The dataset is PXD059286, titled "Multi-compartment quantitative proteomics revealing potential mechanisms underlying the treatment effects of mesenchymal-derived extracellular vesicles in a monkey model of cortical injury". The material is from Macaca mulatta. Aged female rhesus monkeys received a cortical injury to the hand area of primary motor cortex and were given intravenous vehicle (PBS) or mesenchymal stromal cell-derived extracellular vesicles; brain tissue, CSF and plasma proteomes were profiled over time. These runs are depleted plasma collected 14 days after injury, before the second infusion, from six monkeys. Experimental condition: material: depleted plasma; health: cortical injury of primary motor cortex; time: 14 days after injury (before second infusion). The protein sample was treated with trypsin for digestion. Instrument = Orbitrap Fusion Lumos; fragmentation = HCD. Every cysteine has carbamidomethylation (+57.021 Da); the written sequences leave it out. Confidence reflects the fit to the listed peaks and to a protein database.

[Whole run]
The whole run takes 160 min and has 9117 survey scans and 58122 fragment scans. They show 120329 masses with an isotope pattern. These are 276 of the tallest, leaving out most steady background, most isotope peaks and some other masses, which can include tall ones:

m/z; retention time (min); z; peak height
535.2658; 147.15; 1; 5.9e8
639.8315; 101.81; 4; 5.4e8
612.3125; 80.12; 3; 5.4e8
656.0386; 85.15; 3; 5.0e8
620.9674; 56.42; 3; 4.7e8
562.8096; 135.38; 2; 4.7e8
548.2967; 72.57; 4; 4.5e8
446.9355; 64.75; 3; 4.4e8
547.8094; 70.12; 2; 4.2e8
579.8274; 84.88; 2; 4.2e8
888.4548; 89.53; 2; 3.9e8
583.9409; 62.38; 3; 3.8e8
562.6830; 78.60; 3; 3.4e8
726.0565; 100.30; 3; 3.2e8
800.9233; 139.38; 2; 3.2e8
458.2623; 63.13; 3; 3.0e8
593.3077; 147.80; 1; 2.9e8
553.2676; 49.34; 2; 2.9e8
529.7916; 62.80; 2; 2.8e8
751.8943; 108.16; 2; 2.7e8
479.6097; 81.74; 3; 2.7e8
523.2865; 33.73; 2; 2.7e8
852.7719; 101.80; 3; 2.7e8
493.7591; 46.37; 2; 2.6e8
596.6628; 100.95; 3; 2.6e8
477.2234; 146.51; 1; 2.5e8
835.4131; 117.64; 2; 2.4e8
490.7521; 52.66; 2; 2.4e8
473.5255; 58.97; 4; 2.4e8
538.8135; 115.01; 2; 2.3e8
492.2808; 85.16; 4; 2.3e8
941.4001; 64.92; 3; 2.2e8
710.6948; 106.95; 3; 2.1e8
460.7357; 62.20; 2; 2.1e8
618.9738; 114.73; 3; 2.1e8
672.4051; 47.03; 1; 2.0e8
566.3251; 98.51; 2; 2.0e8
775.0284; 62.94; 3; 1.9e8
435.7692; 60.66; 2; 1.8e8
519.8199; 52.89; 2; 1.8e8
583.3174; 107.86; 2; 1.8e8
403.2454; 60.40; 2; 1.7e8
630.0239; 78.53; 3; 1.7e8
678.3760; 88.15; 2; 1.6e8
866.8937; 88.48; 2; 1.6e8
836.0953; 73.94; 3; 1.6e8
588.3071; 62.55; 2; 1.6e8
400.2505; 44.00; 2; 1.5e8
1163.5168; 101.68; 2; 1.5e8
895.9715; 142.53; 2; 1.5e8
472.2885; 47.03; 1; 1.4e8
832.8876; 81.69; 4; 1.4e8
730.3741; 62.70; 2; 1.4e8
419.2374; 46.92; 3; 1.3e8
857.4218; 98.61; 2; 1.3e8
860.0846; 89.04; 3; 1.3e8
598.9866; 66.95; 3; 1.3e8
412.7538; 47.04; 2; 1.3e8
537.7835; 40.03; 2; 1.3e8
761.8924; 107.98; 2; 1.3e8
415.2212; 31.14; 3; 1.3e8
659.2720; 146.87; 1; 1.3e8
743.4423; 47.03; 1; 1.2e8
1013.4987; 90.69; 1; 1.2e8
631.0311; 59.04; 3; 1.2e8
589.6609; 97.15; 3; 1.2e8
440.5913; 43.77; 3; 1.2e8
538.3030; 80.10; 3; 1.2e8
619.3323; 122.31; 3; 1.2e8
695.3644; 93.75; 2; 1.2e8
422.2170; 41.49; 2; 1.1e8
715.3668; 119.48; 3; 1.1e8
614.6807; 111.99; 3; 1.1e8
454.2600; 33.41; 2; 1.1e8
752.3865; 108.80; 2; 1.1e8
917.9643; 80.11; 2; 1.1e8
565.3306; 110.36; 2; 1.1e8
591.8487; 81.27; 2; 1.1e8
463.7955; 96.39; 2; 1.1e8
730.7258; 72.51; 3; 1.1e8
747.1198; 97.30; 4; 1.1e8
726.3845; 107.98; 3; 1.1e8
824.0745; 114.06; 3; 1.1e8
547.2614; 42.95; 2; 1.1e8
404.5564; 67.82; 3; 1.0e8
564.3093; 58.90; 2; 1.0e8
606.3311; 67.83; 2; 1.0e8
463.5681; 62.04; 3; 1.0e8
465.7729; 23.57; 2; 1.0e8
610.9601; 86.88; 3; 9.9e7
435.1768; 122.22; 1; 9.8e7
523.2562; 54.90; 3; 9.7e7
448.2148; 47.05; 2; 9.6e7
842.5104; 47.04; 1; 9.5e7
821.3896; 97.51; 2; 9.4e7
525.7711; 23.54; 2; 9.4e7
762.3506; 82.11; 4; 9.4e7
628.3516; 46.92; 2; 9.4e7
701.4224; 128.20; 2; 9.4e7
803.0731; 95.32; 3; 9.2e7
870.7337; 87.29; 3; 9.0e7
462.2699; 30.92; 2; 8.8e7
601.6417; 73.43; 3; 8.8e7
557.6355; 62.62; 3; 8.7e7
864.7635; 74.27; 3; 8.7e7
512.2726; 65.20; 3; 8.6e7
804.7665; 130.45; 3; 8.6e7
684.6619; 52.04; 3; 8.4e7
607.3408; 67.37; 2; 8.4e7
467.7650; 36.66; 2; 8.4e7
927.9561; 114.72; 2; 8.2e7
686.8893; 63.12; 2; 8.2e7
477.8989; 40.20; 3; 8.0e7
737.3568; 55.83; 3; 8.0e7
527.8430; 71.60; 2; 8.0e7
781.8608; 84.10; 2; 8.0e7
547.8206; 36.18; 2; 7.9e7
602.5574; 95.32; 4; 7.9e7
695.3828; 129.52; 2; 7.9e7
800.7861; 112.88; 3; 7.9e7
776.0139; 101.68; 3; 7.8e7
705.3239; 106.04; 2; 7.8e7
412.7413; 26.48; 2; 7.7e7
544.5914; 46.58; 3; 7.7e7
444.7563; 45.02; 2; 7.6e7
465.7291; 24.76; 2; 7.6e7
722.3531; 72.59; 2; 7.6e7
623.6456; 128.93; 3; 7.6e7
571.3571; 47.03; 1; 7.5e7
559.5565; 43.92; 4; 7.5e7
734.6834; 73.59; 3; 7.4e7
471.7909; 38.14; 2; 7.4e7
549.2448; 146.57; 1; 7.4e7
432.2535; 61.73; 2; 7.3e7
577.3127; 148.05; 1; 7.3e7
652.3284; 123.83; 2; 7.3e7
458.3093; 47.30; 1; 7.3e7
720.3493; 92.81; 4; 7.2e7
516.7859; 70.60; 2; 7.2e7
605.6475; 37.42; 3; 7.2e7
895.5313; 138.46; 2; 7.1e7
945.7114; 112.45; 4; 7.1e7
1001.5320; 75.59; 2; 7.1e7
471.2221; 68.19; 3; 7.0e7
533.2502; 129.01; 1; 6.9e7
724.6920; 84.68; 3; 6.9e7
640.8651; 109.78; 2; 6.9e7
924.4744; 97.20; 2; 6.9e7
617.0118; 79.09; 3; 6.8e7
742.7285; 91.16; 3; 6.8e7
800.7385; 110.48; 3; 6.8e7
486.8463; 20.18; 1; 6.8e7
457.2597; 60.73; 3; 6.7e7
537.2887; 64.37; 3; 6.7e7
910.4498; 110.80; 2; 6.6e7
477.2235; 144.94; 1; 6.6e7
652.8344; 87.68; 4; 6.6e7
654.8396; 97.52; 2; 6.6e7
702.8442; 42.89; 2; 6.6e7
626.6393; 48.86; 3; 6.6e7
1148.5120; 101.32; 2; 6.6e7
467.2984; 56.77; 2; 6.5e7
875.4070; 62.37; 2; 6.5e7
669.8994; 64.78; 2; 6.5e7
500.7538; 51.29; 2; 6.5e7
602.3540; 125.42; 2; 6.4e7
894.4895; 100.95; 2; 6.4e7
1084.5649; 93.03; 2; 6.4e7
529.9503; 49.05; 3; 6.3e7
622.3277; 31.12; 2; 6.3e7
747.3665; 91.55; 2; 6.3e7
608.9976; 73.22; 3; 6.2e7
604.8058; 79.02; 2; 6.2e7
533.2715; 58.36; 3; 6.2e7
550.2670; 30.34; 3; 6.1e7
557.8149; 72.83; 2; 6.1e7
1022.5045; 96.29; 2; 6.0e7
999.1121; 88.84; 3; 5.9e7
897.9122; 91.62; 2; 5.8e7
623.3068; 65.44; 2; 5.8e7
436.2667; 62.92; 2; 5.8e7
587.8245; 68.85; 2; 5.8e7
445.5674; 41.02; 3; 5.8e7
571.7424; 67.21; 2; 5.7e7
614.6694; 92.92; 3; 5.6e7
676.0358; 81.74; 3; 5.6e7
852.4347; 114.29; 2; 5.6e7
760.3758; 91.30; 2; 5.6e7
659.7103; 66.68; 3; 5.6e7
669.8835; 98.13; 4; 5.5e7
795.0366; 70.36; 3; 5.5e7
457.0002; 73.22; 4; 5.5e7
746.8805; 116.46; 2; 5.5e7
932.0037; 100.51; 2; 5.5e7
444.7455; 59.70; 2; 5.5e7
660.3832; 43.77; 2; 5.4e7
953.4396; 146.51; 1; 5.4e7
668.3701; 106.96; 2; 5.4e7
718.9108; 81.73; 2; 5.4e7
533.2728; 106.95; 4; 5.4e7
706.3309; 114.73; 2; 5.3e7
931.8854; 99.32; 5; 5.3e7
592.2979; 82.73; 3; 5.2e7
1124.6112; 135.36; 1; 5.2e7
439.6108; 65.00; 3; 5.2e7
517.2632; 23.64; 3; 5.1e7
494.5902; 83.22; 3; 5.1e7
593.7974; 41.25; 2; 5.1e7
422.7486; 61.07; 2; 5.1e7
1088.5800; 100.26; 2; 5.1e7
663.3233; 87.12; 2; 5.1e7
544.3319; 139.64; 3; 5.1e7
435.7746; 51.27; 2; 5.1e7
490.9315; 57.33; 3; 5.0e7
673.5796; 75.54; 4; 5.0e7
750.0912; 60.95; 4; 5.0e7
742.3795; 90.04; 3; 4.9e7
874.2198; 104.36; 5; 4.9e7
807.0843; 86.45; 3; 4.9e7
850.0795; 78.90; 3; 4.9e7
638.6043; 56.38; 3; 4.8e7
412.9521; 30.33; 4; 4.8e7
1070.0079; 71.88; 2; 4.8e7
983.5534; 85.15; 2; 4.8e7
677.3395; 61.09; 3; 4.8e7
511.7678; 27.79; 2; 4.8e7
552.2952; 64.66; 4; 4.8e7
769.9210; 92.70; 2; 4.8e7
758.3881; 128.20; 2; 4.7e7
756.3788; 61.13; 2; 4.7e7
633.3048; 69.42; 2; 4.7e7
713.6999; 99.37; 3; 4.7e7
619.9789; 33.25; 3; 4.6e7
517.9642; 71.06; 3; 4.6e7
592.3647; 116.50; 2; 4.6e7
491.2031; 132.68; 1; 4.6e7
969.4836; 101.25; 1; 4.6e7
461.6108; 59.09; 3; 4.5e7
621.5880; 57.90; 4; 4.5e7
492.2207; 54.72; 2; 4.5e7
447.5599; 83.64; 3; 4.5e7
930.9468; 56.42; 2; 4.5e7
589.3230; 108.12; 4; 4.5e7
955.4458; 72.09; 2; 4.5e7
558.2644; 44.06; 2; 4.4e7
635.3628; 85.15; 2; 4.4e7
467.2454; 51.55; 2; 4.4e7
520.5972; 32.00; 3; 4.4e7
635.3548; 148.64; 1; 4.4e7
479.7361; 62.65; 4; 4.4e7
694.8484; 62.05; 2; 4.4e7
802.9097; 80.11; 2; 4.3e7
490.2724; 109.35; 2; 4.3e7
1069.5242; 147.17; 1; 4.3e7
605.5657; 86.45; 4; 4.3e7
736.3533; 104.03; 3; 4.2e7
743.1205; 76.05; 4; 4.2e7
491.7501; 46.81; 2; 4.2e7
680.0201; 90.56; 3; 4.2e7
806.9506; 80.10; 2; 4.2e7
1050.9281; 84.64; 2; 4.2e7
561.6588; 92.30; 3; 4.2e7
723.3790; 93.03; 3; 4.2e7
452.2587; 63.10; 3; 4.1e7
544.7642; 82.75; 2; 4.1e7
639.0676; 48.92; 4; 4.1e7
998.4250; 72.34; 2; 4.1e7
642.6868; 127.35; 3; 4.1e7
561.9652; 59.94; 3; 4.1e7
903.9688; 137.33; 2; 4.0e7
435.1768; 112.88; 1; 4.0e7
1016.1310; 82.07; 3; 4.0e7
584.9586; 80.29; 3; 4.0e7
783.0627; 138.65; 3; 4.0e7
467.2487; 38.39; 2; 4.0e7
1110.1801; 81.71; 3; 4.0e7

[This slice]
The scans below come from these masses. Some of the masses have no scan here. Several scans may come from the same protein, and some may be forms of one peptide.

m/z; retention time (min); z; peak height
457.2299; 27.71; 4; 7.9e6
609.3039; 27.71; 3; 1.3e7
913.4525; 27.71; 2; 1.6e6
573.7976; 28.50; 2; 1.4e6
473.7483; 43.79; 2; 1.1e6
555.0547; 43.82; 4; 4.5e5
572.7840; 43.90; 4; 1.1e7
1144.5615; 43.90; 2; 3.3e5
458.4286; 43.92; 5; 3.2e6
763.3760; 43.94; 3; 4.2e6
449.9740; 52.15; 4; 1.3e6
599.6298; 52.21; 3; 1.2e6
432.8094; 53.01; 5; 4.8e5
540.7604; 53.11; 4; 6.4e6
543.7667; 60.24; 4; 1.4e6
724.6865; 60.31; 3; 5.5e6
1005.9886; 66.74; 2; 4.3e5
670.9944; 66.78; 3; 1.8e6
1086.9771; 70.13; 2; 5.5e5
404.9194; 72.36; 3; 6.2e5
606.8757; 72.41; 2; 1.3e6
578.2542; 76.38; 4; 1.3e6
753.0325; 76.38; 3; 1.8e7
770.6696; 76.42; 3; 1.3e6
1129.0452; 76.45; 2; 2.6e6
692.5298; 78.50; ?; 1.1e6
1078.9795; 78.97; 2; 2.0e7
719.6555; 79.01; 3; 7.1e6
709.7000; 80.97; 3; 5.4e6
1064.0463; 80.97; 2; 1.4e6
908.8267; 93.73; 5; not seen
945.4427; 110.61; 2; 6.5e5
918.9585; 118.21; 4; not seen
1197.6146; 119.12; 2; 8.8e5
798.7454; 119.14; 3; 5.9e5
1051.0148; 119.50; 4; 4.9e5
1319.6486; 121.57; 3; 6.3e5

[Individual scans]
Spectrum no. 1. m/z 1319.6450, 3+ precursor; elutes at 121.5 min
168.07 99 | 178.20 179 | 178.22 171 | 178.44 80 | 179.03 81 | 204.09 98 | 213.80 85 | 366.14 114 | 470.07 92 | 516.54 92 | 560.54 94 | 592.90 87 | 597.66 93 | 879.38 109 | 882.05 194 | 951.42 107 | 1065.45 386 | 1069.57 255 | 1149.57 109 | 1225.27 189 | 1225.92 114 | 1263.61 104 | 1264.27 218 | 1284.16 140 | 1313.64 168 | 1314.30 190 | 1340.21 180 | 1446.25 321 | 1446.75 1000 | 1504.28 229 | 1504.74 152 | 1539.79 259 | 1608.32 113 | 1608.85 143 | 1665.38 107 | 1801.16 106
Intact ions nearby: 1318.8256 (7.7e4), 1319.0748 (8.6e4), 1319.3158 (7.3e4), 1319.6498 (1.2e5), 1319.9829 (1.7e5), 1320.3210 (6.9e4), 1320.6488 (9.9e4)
Ion assignments: y18++ = 1069.57, y19++ +C = 1149.57, y22++ +GVL = 1284.16, y25++ +PDL = 1446.75, y26++ +D = 1504.28, y27++ +A = 1539.79, y28++ +H = 1608.32, y33+++ = 1225.27, y34+++ +D = 1263.61, b9 = 879.38, b11 +AD = 1065.45, p-H2O+++ = 1313.64
Candidate: APDAGGCLHADPDLGVLCPTGCQLQEALLQ(deam)QERPIR
Probability: 15%
Other contenders: APDAGGCLHADPDLGVLCPTGCQLQEALLQQ(deam)ERPIR (15%); APDAGGCLHADPDLGVLCPTGCQLQ(deam)EALLQQERPIR (15%); APDAGGCLHADPDLGVLCPTGCQ(deam)LQEALLQQERPIR (15%)

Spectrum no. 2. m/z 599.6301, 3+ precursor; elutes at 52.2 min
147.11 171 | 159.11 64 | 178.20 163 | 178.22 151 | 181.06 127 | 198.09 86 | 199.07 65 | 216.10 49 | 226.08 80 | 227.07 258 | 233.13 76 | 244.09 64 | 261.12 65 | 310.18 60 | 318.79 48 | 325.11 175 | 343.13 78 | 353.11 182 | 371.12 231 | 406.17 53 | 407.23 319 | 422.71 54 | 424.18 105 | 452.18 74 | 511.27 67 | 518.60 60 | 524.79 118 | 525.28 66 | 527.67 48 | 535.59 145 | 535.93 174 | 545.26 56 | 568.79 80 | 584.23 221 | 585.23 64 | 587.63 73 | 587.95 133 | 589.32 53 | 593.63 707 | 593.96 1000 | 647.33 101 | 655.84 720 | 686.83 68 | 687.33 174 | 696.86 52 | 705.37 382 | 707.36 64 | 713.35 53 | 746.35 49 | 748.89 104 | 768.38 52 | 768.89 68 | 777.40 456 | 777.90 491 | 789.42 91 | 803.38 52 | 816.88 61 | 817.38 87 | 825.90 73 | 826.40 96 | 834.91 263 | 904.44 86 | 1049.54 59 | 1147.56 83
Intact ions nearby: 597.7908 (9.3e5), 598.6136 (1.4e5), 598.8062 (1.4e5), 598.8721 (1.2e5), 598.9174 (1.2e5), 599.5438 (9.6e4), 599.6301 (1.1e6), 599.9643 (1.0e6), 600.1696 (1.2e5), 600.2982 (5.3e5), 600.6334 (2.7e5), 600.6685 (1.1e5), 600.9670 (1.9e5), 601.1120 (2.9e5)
Ion assignments: y1 +K = 147.11, y2 +Y = 310.18, y3 +P = 407.23, y5 +WN = 707.36, y8++ +GRK = 524.79, y10++ +DF = 655.84, y11++ +V = 705.37, y12++ +S = 748.89, y13++ +G = 777.40, y13+++ = 518.60, y14++ +D = 834.91, b2 +QD = 244.09, b14++ = 825.90, y10-NH3++ = 647.33, y11-NH3++ = 696.86, y13-NH3++ = 768.89, y14-NH3++ = 826.40, b2-H2O = 226.08, b2-NH3 = 227.07, b4-NH3 = 371.12, b6-H2O = 584.23, b12-H2O++ = 686.83, b12-NH3++ = 687.33, b14-H2O++ = 816.88, b14-NH3++ = 817.38, a2 = 216.10, p-H2O+++ = 593.63, p-NH3+++ = 593.96, internal PY-CO = 233.13, internal PY = 261.12, y13++ M+1 = 777.90
Candidate: QDGSVDFGRKWNPYK
Probability: 99%

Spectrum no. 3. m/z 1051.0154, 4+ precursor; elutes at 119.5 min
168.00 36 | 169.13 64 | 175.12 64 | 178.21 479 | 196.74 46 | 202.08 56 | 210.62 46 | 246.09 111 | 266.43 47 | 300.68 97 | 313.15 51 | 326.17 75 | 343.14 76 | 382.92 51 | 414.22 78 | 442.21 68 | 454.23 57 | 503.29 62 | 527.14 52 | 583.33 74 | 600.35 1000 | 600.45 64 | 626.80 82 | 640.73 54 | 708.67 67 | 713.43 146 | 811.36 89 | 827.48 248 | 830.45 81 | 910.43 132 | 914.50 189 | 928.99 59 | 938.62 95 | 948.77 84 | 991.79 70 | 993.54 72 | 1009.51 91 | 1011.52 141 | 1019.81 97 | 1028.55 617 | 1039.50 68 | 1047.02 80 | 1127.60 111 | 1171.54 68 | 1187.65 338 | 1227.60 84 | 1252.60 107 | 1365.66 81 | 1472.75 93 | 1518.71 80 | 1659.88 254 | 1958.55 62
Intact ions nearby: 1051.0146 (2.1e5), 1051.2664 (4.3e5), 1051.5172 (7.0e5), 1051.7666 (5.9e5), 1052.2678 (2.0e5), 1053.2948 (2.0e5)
Ion assignments: y1 +R = 175.12, y4 +TNL = 503.29, y5 +P = 600.35, y5++ = 300.68, y6 +I = 713.43, y7 +N = 827.48, y8 +S = 914.50, y9 +N = 1028.55, y10 +V = 1127.60, y13 +DET = 1472.75, b4 = 454.23, b7 +NEN = 811.36, b8 +V = 910.43, b9 +V = 1009.51, b11 +NE = 1252.60, b11++ = 626.80, b24+++ = 948.77, b25+++ +E = 991.79, y9-NH3 = 1011.52, internal NS = 202.08, internal PTN = 313.15
Candidate: (pyro)-QVKDNENVVNEYSSDLEKHQLYIDETVNSNIPTNLR
Probability: 90%

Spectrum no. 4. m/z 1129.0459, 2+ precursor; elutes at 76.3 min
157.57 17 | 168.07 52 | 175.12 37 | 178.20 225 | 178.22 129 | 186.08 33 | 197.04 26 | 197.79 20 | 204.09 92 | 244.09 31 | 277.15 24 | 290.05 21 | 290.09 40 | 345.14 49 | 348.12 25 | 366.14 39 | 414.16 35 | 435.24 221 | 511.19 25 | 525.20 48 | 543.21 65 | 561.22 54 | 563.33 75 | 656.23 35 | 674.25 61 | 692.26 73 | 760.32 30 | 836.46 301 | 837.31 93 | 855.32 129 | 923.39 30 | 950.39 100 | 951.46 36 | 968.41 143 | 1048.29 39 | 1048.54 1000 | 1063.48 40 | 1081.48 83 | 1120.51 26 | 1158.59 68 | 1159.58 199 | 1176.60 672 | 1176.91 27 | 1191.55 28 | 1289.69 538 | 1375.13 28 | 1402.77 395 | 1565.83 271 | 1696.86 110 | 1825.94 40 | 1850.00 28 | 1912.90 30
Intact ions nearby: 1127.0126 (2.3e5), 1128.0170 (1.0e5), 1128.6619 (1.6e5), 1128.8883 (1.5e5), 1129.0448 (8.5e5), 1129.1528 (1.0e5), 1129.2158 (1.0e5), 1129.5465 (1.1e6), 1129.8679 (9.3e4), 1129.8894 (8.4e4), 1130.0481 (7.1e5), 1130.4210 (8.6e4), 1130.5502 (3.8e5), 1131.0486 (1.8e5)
Ion assignments: y1 +R = 175.12, y3 +PY = 435.24, y4 +K = 563.33, y7 +SSV = 836.46, y9 +PD = 1048.54, y10 +Q = 1176.60, y11 +I = 1289.69, y12 +L = 1402.77, y13 +Y = 1565.83, y14 +M = 1696.86, b3 +GGE = 244.09, b4 +T = 345.14, b6 +SE = 561.22, b7 +M = 692.26, b8 +Y = 855.32, b9 +L = 968.41, b10 +I = 1081.48, y10-H2O = 1158.59, y10-NH3 = 1159.58, b5-H2O = 414.16, b6-H2O = 543.21, b7-H2O = 674.25, b8-H2O = 837.31, b9-H2O = 950.39, b10-H2O = 1063.48, b18-H2O++ = 951.46, internal YL = 277.15, internal SEM = 348.12, internal SEMY = 511.19
Candidate: GGETSEMYLIQPDSSVKPYR
Probability: 99%

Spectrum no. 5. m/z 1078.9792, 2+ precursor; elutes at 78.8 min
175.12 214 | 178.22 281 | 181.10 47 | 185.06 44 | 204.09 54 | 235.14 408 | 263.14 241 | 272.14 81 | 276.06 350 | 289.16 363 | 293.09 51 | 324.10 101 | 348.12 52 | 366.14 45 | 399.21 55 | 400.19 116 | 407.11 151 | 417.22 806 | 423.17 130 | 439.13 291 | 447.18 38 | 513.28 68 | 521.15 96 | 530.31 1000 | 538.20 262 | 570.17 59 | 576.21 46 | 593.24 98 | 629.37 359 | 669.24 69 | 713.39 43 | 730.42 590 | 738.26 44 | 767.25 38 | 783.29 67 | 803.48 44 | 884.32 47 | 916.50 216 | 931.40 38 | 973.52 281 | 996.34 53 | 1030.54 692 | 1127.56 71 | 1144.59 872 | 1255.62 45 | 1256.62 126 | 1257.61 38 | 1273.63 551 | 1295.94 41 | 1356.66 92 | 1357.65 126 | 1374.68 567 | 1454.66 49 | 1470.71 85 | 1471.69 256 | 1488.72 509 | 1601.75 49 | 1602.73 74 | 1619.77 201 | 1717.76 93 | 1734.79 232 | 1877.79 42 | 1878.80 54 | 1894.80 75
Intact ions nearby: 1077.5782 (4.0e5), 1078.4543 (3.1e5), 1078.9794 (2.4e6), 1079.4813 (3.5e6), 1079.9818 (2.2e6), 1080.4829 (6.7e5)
Ion assignments: y1 +R = 175.12, y2 +N = 289.16, y3 +Q = 417.22, y4 +I = 530.31, y5 +V = 629.37, y6 +T = 730.42, y7 +W = 916.50, y8 +G = 973.52, y9 +G = 1030.54, y10 +N = 1144.59, y11 +E = 1273.63, y12 +T = 1374.68, y13 +N = 1488.72, y14 +M = 1619.77, y15 +D = 1734.79, b2 +VY = 263.14, b3 +C = 423.17, b4 +D = 538.20, b5 +M = 669.24, b6 +N = 783.29, y2-NH3 = 272.14, y3-H2O = 399.21, y3-NH3 = 400.19, y4-NH3 = 513.28, y6-NH3 = 713.39, y10-NH3 = 1127.56, y11-H2O = 1255.62, y12-H2O = 1356.66, y12-NH3 = 1357.65, y13-H2O = 1470.71, y13-NH3 = 1471.69, y14-H2O = 1601.75, y14-NH3 = 1602.73, y15-NH3 = 1717.76, y16-NH3 = 1877.79, b8-NH3 = 996.34, a2 = 235.14, internal CD = 276.06, internal YC = 324.10, internal CDM = 407.11, internal YCD = 439.13, internal CDMN = 521.15, internal YCDM = 570.17, y16-NH3 M+1 = 1878.80
Candidate: VYCDMNTENGGWTVIQNR
Probability: 99%

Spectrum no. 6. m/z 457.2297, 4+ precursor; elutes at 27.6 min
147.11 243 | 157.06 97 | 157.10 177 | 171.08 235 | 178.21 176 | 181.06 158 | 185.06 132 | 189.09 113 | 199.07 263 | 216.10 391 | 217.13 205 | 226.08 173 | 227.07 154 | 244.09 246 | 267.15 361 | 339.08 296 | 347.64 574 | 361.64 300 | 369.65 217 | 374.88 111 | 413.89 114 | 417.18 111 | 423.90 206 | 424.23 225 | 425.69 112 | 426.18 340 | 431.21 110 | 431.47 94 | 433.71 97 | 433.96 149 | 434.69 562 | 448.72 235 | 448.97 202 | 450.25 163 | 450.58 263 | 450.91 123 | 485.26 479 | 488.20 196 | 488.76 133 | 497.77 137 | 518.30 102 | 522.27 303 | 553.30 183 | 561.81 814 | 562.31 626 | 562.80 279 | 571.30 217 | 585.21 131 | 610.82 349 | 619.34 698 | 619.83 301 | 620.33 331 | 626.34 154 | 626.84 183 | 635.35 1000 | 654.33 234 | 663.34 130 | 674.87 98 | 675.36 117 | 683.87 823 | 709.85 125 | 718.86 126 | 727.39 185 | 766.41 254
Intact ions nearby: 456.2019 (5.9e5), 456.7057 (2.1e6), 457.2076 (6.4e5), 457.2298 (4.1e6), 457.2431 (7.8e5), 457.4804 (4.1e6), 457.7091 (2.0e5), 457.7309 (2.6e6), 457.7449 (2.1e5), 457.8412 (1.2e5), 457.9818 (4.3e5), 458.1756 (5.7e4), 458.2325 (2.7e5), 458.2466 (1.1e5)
Ion assignments: y1 +K = 147.11, y9++ = 518.30, y10++ +S = 561.81, y10+++ = 374.88, y11++ +F = 635.35, y11+++ = 423.90, y12++ +P = 683.87, y13++ +S = 727.39, y13+++ = 485.26, b2 +NE = 244.09, y10-NH3++ = 553.30, y11-H2O++ = 626.34, y11-NH3++ = 626.84, y12-H2O++ = 674.87, y12-NH3++ = 675.36, b2-H2O = 226.08, b2-NH3 = 227.07, a2 = 216.10, y11+++ M+1 = 424.23
Candidate: NEESPFSGRGHRPLDK
Probability: 99%

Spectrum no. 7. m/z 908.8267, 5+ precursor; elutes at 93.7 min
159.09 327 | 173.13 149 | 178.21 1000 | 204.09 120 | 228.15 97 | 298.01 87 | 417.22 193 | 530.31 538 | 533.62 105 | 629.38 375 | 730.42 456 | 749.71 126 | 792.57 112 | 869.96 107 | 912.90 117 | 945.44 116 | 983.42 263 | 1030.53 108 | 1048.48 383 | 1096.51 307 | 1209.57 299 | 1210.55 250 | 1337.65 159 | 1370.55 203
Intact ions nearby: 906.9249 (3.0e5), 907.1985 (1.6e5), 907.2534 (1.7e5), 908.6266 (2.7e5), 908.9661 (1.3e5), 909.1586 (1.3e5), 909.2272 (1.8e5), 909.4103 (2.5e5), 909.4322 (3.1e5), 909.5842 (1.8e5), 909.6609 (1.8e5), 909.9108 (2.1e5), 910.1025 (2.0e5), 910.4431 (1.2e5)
Ion assignments: y3 +QNR = 417.22, y4 +I = 530.31, y5 +V = 629.38, y6 +T = 730.42, y9 +GGW = 1030.53, b9 = 983.42, b10 +L = 1096.51, b11 +I = 1209.57, b12 +Q = 1337.65, W immonium = 159.09
Candidate: KGGETSEMYLIQPDSSVKPYRVYCDM(ox)NTENGGWTVIQNR with an M+1 precursor
Probability: 35%
Other contenders: KGGETSEMYLIQPDSSVKPYRVYCDM(ox)NTEN(deam)GGWTVIQNR (10%); KGGETSEMYLIQPDSSVKPYRVYCDMNTENGGW(ox)TVIQNR with an M+1 precursor (5%)

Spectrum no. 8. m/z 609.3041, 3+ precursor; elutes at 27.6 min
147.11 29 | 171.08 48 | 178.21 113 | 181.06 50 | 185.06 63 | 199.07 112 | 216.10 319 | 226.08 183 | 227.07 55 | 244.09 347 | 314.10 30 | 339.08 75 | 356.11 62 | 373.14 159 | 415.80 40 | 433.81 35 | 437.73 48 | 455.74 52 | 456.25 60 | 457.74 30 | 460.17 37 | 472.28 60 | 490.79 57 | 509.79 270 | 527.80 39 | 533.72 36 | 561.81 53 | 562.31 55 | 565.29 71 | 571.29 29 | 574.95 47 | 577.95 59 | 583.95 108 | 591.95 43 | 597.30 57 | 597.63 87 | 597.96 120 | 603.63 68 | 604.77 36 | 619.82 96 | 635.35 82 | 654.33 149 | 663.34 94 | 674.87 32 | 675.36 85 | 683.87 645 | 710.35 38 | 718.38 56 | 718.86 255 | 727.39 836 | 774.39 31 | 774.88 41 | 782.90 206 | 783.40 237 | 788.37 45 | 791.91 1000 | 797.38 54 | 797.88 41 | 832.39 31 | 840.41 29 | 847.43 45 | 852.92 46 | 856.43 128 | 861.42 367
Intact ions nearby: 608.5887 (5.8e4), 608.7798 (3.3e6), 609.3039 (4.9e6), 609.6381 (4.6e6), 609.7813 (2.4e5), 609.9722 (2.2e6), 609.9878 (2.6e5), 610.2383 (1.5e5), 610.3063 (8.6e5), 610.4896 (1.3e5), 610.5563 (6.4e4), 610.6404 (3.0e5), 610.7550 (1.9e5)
The same neutral mass as scan 6, at another charge and at about the same time. Recurring here: scan 6's b2, y1, y10++, y11++, y12++ and y13++.
Ion assignments: y1 +K = 147.11, y4 +PLD = 472.28, y10++ = 561.81, y11++ +F = 635.35, y12++ +P = 683.87, y13++ +S = 727.39, y14++ +E = 791.91, y15++ +E = 856.43, y15+++ = 571.29, b2 +NE = 244.09, b3 +E = 373.14, b4 +S = 460.17, b15++ = 840.41, y12-H2O++ = 674.87, y12-NH3++ = 675.36, y13-H2O++ = 718.38, y14-H2O++ = 782.90, y14-NH3++ = 783.40, y15-H2O++ = 847.43, b2-H2O = 226.08, b2-NH3 = 227.07, b3-NH3 = 356.11, a2 = 216.10, p-NH3+++ = 603.63, y10++ M+1 = 562.31
Candidate: NEESPFSGRGHRPLDK
Probability: 99%

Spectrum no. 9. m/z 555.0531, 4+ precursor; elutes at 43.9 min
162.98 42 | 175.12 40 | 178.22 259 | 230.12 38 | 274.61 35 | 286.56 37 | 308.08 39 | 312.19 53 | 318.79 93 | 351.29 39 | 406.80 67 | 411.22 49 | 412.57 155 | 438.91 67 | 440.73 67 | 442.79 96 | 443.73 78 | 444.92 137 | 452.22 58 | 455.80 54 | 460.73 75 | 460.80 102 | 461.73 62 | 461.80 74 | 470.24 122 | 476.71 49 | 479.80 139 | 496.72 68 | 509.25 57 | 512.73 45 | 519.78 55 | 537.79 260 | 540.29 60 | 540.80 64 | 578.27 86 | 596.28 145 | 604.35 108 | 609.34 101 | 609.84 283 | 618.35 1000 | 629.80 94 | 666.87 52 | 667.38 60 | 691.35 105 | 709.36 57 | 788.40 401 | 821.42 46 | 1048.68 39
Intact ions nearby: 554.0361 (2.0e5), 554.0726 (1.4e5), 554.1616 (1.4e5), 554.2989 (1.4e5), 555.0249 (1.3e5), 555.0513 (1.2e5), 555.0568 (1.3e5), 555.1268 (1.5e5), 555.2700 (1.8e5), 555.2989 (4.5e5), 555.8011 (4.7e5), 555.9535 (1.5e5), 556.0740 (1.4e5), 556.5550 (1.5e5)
Ion assignments: nothing assigned
Candidate: none found

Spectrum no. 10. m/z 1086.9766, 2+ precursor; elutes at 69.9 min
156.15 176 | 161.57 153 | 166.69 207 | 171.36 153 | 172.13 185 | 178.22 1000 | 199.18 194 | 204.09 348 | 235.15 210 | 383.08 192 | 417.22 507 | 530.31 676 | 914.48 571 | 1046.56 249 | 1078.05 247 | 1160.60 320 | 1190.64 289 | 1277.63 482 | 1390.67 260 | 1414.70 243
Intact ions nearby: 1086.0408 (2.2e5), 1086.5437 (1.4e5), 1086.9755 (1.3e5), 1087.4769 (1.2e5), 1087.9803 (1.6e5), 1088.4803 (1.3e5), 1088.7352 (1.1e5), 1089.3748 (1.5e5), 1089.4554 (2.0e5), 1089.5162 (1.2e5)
Ion assignments: y3 +QNR = 417.22, y4 +I = 530.31, y9 = 1046.56, y10 +N = 1160.60, y12 +TE = 1390.67, y7-H2O = 914.48, a2 = 235.15
Candidate: VYCDMNTENGGW(ox)TVIQNR
Probability: 35%

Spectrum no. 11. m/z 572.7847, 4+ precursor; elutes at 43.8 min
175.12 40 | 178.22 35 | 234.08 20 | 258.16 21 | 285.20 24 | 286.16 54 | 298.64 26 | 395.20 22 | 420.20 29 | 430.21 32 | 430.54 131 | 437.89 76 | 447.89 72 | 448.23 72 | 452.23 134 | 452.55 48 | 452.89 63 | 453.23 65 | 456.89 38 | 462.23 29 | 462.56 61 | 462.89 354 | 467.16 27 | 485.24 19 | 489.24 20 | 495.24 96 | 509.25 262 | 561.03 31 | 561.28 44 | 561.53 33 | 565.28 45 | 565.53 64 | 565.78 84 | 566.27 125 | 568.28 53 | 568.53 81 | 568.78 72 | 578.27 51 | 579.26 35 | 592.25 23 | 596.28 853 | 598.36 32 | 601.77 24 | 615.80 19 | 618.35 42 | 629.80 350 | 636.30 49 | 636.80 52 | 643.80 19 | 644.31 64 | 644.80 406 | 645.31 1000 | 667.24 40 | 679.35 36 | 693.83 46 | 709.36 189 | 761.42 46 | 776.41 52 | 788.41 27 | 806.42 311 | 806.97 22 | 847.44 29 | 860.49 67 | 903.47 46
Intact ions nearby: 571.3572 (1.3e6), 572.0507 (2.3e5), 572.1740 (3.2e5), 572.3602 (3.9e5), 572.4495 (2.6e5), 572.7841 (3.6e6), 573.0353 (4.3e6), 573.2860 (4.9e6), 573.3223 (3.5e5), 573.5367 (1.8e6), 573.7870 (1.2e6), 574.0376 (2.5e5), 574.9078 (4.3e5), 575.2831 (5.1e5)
Ion assignments: y1 +R = 175.12, y3 +GY = 395.20, y4 +G = 452.23, y5 +G = 509.25, y6 +S = 596.28, y6++ = 298.64, y7 +I = 709.36, y8 +P = 806.42, y9 +P = 903.47, b2 +KR = 285.20, b3 +E(fe) = 467.16, b3++ = 234.08, b5 +EA = 667.24, b11++ = 644.80, b11+++ = 430.21, b12+++ +P = 462.56, y6-H2O = 578.27, y6-NH3 = 579.26, y8-H2O = 788.41, p-H2O++++ = 568.28, p-NH3++++ = 568.53, p-NH3++++ M+1 = 568.78
Candidate: KREEAPSLRPAPPPISGGGYR, carrying an iron(III) ion in place of three protons (+52.911 Da) at an undetermined site
Probability: 90%

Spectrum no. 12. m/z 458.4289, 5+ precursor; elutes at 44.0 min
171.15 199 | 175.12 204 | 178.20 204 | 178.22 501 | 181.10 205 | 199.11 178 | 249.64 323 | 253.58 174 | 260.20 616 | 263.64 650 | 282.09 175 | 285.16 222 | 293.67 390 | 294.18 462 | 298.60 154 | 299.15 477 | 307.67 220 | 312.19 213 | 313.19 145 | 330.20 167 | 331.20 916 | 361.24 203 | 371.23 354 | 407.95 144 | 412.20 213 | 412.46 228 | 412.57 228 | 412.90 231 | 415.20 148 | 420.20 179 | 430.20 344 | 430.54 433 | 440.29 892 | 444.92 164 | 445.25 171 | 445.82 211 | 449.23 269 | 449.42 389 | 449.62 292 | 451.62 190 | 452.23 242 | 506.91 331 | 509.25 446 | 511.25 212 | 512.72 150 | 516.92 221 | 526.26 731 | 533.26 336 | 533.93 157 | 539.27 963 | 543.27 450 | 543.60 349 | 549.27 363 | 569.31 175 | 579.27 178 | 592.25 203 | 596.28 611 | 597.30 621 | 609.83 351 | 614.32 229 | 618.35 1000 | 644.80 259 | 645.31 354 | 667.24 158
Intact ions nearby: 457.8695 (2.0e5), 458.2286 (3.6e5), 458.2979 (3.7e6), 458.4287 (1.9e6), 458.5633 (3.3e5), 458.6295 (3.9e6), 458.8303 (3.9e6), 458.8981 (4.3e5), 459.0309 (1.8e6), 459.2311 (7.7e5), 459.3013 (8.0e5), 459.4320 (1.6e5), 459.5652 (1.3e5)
Ion assignments: y1 +R = 175.12, y4 +GGY = 452.23, y5 +G = 509.25, y6 +S = 596.28, b4++ = 298.60, b5 +A = 667.24, b11++ = 644.80, b11+++ = 430.20, b11+++ M+1 = 430.54, b11++ M+1 = 645.31
Candidate: KREEAPSLRPAPPPISGGGYR + an iron(III) ion in place of three protons (+52.911 Da) (site open)
Probability: 40%

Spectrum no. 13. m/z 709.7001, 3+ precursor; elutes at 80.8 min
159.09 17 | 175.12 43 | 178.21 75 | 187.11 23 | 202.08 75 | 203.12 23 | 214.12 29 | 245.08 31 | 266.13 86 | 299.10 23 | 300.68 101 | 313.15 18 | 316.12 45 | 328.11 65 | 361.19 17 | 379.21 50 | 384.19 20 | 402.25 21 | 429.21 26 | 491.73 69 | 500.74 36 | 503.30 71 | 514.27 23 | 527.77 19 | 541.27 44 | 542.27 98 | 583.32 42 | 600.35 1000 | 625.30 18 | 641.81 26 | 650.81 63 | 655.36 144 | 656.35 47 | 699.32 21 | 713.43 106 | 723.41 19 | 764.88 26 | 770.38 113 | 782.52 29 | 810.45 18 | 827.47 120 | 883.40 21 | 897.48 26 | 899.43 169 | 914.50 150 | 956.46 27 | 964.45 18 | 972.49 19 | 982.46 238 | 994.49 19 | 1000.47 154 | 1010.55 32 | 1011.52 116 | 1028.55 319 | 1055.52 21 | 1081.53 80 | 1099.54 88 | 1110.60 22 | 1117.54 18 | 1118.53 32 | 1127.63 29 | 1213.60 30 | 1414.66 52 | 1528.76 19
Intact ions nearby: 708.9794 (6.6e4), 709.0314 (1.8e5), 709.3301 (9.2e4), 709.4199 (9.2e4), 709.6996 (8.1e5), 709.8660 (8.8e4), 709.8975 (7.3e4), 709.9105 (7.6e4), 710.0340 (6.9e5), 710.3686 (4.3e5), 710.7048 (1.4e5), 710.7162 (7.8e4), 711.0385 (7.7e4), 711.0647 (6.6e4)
Against scan 3, the neutral mass is about 2073.95 Da lighter. The peaks in common include that scan's y4, y5, y5++, y6, y7, y8, y9 and y10.
Ion assignments: y1 +R = 175.12, y3 +NL = 402.25, y4 +T = 503.30, y5 +P = 600.35, y5++ = 300.68, y6 +I = 713.43, y7 +N = 827.47, y8 +S = 914.50, y9 +N = 1028.55, y10 +V = 1127.63, b2 +HQ = 266.13, b3 +L = 379.21, b4 +Y = 542.27, b5 +I = 655.36, b6 +D = 770.38, b7 +E = 899.43, b8 +T = 1000.47, b8++ = 500.74, b9 +V = 1099.54, b11++ +NS = 650.81, b12 +N = 1414.66, y5-NH3 = 583.32, y7-NH3 = 810.45, y8-NH3 = 897.48, y9-H2O = 1010.55, y9-NH3 = 1011.52, y10-NH3 = 1110.60, b3-H2O = 361.19, b8-H2O = 982.46, b8-H2O++ = 491.73, b9-H2O = 1081.53, b9-H2O++ = 541.27, b11-H2O++ = 641.81, b12-NH3++ = 699.32, a4 = 514.27, internal NS = 202.08, internal VN = 214.12, internal DE = 245.08, internal NSN = 316.12, internal NSNI = 429.21
Candidate: HQLYIDETVNSNIPTNLR
Probability: 99%

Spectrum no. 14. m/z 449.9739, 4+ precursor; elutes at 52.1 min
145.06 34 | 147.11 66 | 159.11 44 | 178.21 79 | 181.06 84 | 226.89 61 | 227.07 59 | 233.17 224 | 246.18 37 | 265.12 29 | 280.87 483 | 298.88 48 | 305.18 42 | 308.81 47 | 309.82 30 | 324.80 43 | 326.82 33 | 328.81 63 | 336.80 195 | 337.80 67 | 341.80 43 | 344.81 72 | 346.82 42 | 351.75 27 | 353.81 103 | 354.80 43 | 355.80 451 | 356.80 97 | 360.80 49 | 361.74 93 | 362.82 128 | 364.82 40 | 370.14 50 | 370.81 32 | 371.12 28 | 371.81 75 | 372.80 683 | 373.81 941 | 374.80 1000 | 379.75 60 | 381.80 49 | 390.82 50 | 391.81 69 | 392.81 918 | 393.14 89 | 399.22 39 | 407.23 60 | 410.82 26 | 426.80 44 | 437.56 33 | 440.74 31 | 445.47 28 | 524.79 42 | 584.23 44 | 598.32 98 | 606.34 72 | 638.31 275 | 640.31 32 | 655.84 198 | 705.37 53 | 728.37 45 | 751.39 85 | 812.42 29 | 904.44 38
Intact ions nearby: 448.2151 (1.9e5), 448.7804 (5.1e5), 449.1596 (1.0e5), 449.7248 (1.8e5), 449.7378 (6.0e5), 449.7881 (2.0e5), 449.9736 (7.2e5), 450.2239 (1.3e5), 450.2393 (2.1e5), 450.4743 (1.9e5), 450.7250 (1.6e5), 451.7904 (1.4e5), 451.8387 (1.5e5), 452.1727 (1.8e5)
Same neutral mass as scan 2, at another charge and at about the same time. Shared peaks include that scan's y1, y3, y8++, y10++ and y11++.
Ion assignments: y1 +K = 147.11, y3 +PY = 407.23, y8++ = 524.79, y9++ +F = 598.32, y9+++ = 399.22, y10++ +D = 655.84, y10+++ = 437.56, y11++ +V = 705.37, b2-NH3 = 227.07, b4-H2O = 370.14, b4-NH3 = 371.12, b6-H2O = 584.23, p-H2O++++ = 445.47
Candidate: QDGSVDFGRKWNPYK
Probability: 90%

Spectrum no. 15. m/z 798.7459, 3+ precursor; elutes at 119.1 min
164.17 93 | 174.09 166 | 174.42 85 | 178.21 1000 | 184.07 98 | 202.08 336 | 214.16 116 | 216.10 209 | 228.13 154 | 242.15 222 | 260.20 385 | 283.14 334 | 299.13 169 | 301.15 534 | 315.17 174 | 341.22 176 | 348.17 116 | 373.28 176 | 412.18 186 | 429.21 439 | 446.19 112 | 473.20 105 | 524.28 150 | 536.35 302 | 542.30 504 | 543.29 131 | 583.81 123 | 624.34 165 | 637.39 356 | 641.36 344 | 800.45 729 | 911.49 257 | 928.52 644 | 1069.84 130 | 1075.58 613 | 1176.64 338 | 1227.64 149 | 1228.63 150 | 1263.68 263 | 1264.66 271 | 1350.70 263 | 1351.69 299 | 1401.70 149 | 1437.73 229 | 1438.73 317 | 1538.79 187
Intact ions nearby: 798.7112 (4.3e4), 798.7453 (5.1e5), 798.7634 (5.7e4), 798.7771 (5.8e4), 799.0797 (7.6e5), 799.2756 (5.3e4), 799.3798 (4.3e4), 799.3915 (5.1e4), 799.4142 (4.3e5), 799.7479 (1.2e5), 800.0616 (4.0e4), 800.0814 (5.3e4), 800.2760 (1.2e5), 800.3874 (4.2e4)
Ion assignments: y2 +LK = 260.20, y3 +L = 373.28, y4 +Y = 536.35, y5 +T = 637.39, y6 +Y = 800.45, y7 +Q = 928.52, y8 +F = 1075.58, y9 +T = 1176.64, y10 +S = 1263.68, y11 +S = 1350.70, y12 +S = 1437.73, y13 +T = 1538.79, b2 +NS = 202.08, b3 +V = 301.15, b4 +Q = 429.21, b5 +I = 542.30, b6 +V = 641.36, y7-NH3 = 911.49, b2-H2O = 184.07, b3-H2O = 283.14, b4-NH3 = 412.18, b5-H2O = 524.28, b6-NH3 = 624.34, a2 = 174.09, internal QI-CO = 214.16, internal SQ = 216.10, internal VQ = 228.13, internal QI = 242.15, internal SVQ = 315.17, internal VQI = 341.22, y11 M+1 = 1351.69, y12 M+1 = 1438.73
Candidate: NSVQIVSQTSSSTFQYTYLLK
Probability: 99%

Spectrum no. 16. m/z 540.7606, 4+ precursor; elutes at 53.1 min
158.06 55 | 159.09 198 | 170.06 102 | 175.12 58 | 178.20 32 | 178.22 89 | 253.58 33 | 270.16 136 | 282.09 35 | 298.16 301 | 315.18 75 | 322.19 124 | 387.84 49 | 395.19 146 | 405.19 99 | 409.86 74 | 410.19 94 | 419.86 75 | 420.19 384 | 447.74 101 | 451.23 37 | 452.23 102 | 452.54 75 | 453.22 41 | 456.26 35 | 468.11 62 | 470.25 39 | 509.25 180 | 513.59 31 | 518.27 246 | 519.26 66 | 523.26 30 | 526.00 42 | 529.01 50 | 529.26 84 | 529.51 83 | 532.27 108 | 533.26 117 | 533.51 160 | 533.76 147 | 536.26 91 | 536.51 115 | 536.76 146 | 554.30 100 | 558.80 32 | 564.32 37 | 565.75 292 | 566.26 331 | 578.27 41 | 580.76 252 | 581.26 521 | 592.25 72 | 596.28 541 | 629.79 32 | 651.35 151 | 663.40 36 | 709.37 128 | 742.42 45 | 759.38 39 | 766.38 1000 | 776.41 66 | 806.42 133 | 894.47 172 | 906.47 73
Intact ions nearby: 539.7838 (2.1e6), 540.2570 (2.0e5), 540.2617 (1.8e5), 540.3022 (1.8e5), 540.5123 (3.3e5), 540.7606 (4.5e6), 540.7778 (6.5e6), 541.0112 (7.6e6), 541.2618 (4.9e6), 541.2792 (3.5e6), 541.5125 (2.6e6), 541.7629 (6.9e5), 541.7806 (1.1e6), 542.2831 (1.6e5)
Ion assignments: y1 +R = 175.12, y4 +GGY = 452.23, y5 +G = 509.25, y6 +S = 596.28, y7 +I = 709.37, y8 +P = 806.42, b3 +RE(fe)E = 468.11, b10++ = 580.76, b11+++ +P = 419.86, y6-H2O = 578.27, p-H2O++++ = 536.26, p-NH3++++ = 536.51, p-NH3++++ M+1 = 536.76
Candidate: REEAPSLRPAPPPISGGGYR, carrying an iron(III) ion in place of three protons (+52.911 Da) at an undetermined site
Probability: 40%

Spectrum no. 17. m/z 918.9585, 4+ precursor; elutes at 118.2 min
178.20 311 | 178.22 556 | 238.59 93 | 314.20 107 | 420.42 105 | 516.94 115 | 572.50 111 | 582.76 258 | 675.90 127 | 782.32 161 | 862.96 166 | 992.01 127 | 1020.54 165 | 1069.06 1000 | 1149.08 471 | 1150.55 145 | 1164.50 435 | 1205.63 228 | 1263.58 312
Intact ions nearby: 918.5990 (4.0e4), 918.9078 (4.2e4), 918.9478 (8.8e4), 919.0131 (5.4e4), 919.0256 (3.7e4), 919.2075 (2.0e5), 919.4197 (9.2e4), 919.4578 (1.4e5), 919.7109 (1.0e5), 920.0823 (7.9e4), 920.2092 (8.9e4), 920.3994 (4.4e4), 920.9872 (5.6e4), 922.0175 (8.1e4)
Ion assignments: y17++ = 1020.54, y18++ +P = 1069.06, y19++ +C = 1149.08, y20++ +L = 1205.63, b8 = 782.32, b12 = 1164.50, b12++ = 582.76, b13 +V = 1263.58
Candidate: AGGCLHADPDLGVLCPTGCQLQEALLQQERPIR
Probability: 60%

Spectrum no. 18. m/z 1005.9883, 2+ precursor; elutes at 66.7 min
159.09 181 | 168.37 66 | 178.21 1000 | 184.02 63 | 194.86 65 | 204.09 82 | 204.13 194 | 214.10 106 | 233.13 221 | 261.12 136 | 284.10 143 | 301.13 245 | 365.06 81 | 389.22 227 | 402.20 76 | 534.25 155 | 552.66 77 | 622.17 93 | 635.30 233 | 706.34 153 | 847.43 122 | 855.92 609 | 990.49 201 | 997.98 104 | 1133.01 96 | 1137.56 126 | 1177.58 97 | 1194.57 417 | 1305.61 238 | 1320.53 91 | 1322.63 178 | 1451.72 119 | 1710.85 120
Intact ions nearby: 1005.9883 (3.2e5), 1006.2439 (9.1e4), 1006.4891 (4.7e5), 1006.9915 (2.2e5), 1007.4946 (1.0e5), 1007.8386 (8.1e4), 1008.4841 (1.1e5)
Ion assignments: y2 +GK = 204.13, y5 +NTD = 534.25, y6 +T = 635.30, y7 +A = 706.34, y10 +GNI = 990.49, y11 +F = 1137.56, y12 +G = 1194.57, y13 +Q = 1322.63, y16 +PYK = 1710.85, y16++ = 855.92, b2 +WN = 301.13, y4-H2O = 402.20, y13-NH3 = 1305.61, y16-NH3++ = 847.43, b2-NH3 = 284.10, internal PY-CO = 233.13, internal PY = 261.12, internal PYK = 389.22, W immonium = 159.09
Candidate: WNPYKQGFGNIATNTDGK
Probability: 99%

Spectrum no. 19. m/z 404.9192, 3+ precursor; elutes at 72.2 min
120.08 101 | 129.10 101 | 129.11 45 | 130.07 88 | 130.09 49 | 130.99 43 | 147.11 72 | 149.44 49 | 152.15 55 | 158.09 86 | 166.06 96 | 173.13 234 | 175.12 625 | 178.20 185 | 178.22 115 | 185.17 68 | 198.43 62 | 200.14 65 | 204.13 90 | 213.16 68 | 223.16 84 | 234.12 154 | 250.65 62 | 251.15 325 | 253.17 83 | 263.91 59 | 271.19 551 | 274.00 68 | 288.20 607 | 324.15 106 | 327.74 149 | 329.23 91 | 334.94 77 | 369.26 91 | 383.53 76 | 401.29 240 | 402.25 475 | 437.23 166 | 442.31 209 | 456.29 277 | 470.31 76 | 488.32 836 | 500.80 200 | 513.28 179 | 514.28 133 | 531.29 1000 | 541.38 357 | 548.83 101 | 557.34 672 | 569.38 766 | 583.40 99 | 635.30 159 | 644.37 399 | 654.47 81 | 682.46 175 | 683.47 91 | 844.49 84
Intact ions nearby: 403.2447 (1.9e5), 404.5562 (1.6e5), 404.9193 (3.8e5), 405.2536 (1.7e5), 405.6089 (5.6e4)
Ion assignments: y1 +R = 175.12, y2 +L = 288.20, y3 +N = 402.25, y4 +E = 531.29, y5 +L = 644.37, y7 +SI = 844.49, y8++ +R = 500.80, y9++ +L = 557.34, b2 +VL = 213.16, b3 +R = 369.26, b4 +S = 456.29, b5 +I = 569.38, b6 +L = 682.46, y1-NH3 = 158.09, y4-H2O = 513.28, y9-NH3++ = 548.83, a2 = 185.17, a5 = 541.38, a6 = 654.47, internal LRSI = 470.31, R immonium = 129.11
Candidate: VLRSILENLR
Probability: 99%

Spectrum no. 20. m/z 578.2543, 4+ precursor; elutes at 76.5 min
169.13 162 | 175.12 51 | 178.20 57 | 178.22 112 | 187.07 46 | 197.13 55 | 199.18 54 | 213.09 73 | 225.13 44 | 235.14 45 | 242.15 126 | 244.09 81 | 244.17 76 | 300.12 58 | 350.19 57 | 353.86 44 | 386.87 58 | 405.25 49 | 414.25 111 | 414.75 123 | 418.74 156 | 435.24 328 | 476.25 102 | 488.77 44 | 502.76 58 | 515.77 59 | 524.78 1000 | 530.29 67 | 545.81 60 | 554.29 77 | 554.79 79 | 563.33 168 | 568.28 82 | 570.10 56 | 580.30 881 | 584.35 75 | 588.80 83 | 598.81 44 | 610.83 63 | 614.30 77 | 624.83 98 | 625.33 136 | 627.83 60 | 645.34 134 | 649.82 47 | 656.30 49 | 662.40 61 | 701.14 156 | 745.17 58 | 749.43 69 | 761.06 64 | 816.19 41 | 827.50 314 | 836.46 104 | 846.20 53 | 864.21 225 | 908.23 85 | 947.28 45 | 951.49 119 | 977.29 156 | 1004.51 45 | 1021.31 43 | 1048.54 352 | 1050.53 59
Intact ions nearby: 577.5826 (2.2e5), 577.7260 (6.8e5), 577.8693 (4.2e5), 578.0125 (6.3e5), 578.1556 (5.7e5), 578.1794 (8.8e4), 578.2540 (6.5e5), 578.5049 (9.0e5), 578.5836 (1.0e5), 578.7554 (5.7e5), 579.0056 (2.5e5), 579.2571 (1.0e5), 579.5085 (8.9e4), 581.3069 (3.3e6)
Relative to scan 4, this peptide measures about 52.91 Da heavier. Shared peaks include that scan's b3, y1, y3, y4, y7 and y9. Shifted by that mass: scan 4's b7 to 745.17, b8 to 908.23, b9 to 1021.31.
Ion assignments: y1 +R = 175.12, y3 +PY = 435.24, y4 +K = 563.33, y5 +V = 662.40, y6 +S = 749.43, y7 +S = 836.46, y7++ = 418.74, y8 +D = 951.49, y8++ = 476.25, y9 +P = 1048.54, y9++ = 524.78, y9+++ = 350.19, y10++ +Q = 588.80, y11++ +I = 645.34, b3 +GGE = 244.09, b7 = 745.17, b8 +Y = 908.23, b9 +L = 1021.31, y9-H2O++ = 515.77, y10-NH3++ = 580.30, internal GE = 187.07, internal PD = 213.09, internal IQ = 242.15, internal PDS = 300.12
Candidate: GGETSEMYLIQPDSSVKPYR with an iron(III) ion in place of three protons (+52.911 Da); the site is not settled
Probability: 90%

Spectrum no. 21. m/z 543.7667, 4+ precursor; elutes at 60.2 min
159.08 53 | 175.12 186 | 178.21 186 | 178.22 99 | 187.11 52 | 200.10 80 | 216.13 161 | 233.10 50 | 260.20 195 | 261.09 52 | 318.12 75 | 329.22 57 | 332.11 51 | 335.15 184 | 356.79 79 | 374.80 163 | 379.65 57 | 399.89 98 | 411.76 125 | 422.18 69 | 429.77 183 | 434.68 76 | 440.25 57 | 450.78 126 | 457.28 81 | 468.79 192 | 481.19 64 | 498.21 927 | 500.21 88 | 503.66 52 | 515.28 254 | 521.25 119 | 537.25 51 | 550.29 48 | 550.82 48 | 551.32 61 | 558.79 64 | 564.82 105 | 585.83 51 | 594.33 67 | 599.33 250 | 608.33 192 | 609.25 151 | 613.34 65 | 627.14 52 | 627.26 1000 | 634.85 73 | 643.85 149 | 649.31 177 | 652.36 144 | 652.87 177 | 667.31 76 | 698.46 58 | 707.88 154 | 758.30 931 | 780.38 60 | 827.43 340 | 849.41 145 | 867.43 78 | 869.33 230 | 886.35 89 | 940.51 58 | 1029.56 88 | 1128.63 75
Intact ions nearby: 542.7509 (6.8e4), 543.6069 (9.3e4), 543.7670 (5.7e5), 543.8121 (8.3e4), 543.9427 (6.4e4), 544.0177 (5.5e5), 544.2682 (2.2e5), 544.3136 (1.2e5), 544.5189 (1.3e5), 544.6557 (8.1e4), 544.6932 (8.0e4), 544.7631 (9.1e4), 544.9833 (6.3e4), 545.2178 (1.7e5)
Ion assignments: y1 +R = 175.12, y2 +C = 335.15, y3 +Y = 498.21, y4 +E = 627.26, y5 +M = 758.30, y5++ = 379.65, b2 +SK = 216.13, b3 +I = 329.22, b4 +Q = 457.28, b6 +KL = 698.46, b9 +ESD = 1029.56, b9++ = 515.28, b10 +V = 1128.63, b10++ = 564.82, b11++ +S = 608.33, b12++ +A = 643.85, b13++ +Q = 707.88, y2-NH3 = 318.12, y3-NH3 = 481.19, y4-H2O = 609.25, y6-NH3 = 869.33, y6-H2O++ = 434.68, b4-NH3 = 440.25, b11-H2O++ = 599.33, b12-H2O++ = 634.85, internal SA = 159.08, internal VS = 187.11, internal AQ = 200.10, internal ME-CO = 233.10, internal ME = 261.09, internal ESD = 332.11
Candidate: SKIQKLESDVSAQMEYCR
Probability: 99%

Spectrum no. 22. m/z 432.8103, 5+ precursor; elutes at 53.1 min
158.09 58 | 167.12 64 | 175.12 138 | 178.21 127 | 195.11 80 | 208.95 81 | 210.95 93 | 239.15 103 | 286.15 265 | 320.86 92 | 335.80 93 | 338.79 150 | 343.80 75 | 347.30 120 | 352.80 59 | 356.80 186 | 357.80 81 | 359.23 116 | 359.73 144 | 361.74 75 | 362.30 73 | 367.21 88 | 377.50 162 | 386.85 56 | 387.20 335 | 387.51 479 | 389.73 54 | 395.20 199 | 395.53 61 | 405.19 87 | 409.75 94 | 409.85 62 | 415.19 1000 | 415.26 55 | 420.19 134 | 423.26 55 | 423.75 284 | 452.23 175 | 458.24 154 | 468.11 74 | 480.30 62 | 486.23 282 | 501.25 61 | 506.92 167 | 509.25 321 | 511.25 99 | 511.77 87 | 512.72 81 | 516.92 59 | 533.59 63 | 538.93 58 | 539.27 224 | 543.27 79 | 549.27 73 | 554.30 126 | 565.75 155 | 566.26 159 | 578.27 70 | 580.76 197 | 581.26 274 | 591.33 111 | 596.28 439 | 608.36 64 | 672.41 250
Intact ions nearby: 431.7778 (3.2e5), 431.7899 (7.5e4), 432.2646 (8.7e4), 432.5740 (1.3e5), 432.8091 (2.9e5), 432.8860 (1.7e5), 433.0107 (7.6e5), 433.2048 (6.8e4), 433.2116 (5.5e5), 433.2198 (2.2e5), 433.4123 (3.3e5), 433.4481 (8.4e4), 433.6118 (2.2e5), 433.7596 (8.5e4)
Ion assignments: y1 +R = 175.12, y4 +GGY = 452.23, y5 +G = 509.25, y6 +S = 596.28, b2 +RE = 286.15, b3 +E(fe) = 468.11, b10++ = 580.76, b10+++ = 387.51, y1-NH3 = 158.09, y6-H2O = 578.27, b10++ M+1 = 581.26
Candidate: REEAPSLRPAPPPISGGGYR + an iron(III) ion in place of three protons (+52.911 Da) (site open)
Probability: 40%

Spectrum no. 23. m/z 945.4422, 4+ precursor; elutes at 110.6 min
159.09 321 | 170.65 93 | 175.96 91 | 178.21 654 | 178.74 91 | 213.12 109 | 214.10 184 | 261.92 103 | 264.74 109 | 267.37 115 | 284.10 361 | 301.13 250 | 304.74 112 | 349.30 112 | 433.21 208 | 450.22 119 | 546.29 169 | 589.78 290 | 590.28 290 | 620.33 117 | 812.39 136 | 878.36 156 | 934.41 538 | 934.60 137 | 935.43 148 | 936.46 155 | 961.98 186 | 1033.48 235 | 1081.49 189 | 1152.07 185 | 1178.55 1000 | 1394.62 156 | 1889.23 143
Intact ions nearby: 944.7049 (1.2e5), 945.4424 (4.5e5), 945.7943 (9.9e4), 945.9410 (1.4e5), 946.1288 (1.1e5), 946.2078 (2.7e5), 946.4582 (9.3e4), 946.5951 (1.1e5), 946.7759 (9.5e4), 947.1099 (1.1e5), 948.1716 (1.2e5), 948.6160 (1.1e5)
Ion assignments: y4 = 433.21, y5 +L = 546.29, y9 = 1081.49, y10 +P = 1178.55, y10++ = 589.78, b2 +WN = 301.13, b2-NH3 = 284.10, W immonium = 159.09, y10++ M+1 = 590.28
Candidate: WNPYKQGFGNIATNTDGKNYCGLPGEYWLGNDK with an M+1 precursor
Probability: 60%

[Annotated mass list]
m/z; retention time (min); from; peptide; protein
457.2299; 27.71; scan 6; NEESPFSGRGHRPLDK; FGB
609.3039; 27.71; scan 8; NEESPFSGRGHRPLDK; FGB
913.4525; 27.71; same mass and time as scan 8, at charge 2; NEESPFSGRGHRPLDK; FGB
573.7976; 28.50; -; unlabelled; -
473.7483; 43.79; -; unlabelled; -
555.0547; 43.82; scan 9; unlabelled; -
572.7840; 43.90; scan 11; KREEAPSLRPAPPPISGGGYR, carrying an iron(III) ion in place of three protons (+52.911 Da) at an undetermined site; FGB
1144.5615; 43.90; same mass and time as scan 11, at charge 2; KREEAPSLRPAPPPISGGGYR plus an iron(III) ion in place of three protons (+52.911 Da), site not determined; FGB
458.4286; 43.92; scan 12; KREEAPSLRPAPPPISGGGYR with an iron(III) ion in place of three protons (+52.911 Da); the site is not settled (only a guess); FGB, if the peptide is right
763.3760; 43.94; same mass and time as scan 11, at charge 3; KREEAPSLRPAPPPISGGGYR + an iron(III) ion in place of three protons (+52.911 Da) (site open); FGB
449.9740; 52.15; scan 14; QDGSVDFGRKWNPYK; FGB
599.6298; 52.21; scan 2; QDGSVDFGRKWNPYK; FGB
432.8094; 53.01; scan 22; REEAPSLRPAPPPISGGGYR, carrying an iron(III) ion in place of three protons (+52.911 Da) at an undetermined site (only a guess); FGB, if the peptide is right
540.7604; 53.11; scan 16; REEAPSLRPAPPPISGGGYR + an iron(III) ion in place of three protons (+52.911 Da) (site open) (only a guess); FGB, if the peptide is right
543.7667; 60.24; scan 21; SKIQKLESDVSAQMEYCR; FGB
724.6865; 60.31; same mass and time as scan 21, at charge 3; SKIQKLESDVSAQMEYCR; FGB
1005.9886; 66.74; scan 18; WNPYKQGFGNIATNTDGK; FGB
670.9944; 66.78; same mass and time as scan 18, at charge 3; WNPYKQGFGNIATNTDGK; FGB
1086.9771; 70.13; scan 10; VYCDMNTENGGW(ox)TVIQNR (only a guess); FGB, if the peptide is right
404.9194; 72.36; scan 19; VLRSILENLR; FGB
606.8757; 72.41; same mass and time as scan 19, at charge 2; VLRSILENLR; FGB
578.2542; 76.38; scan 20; GGETSEMYLIQPDSSVKPYR plus an iron(III) ion in place of three protons (+52.911 Da), site not determined; FGB
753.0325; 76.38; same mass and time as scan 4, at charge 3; GGETSEMYLIQPDSSVKPYR; FGB
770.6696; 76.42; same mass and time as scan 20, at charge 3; GGETSEMYLIQPDSSVKPYR with an iron(III) ion in place of three protons (+52.911 Da) (unlocalised); FGB
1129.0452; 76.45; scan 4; GGETSEMYLIQPDSSVKPYR; FGB
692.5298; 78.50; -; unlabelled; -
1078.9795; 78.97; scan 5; VYCDMNTENGGWTVIQNR; FGB
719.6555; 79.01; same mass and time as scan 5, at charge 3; VYCDMNTENGGWTVIQNR; FGB
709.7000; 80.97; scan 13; HQLYIDETVNSNIPTNLR; FGB
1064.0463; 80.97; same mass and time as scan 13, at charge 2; HQLYIDETVNSNIPTNLR; FGB
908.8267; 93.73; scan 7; KGGETSEMYLIQPDSSVKPYRVYCDM(ox)NTENGGWTVIQNR with an M+1 precursor (only a guess); FGB, if the peptide is right
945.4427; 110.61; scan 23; WNPYKQGFGNIATNTDGKNYCGLPGEYWLGNDK with an M+1 precursor (uncertain); FGB, if the peptide is right
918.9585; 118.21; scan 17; AGGCLHADPDLGVLCPTGCQLQEALLQQERPIR (uncertain); FGB, if the peptide is right
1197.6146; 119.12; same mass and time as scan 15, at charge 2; NSVQIVSQTSSSTFQYTYLLK; FGB
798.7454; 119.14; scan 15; NSVQIVSQTSSSTFQYTYLLK; FGB
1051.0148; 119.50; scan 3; (pyro)-QVKDNENVVNEYSSDLEKHQLYIDETVNSNIPTNLR; FGB
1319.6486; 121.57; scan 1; APDAGGCLHADPDLGVLCPTGCQLQEALLQ(deam)QERPIR (only a guess); FGB, if the peptide is right

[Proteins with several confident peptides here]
- Scans 2, 3, 4, 5, 6, 8, 11, 13, 14, 15, 18, 19, 20 and 21: 11 peptides of Fibrinogen beta chain (FGB, F6UZ87). These scans cover residues 36-72, 132-152, 161-224 and 248-313 of its 491 residues. Scans 1, 7, 10, 12, 16, 17, 22 and 23 may belong here too.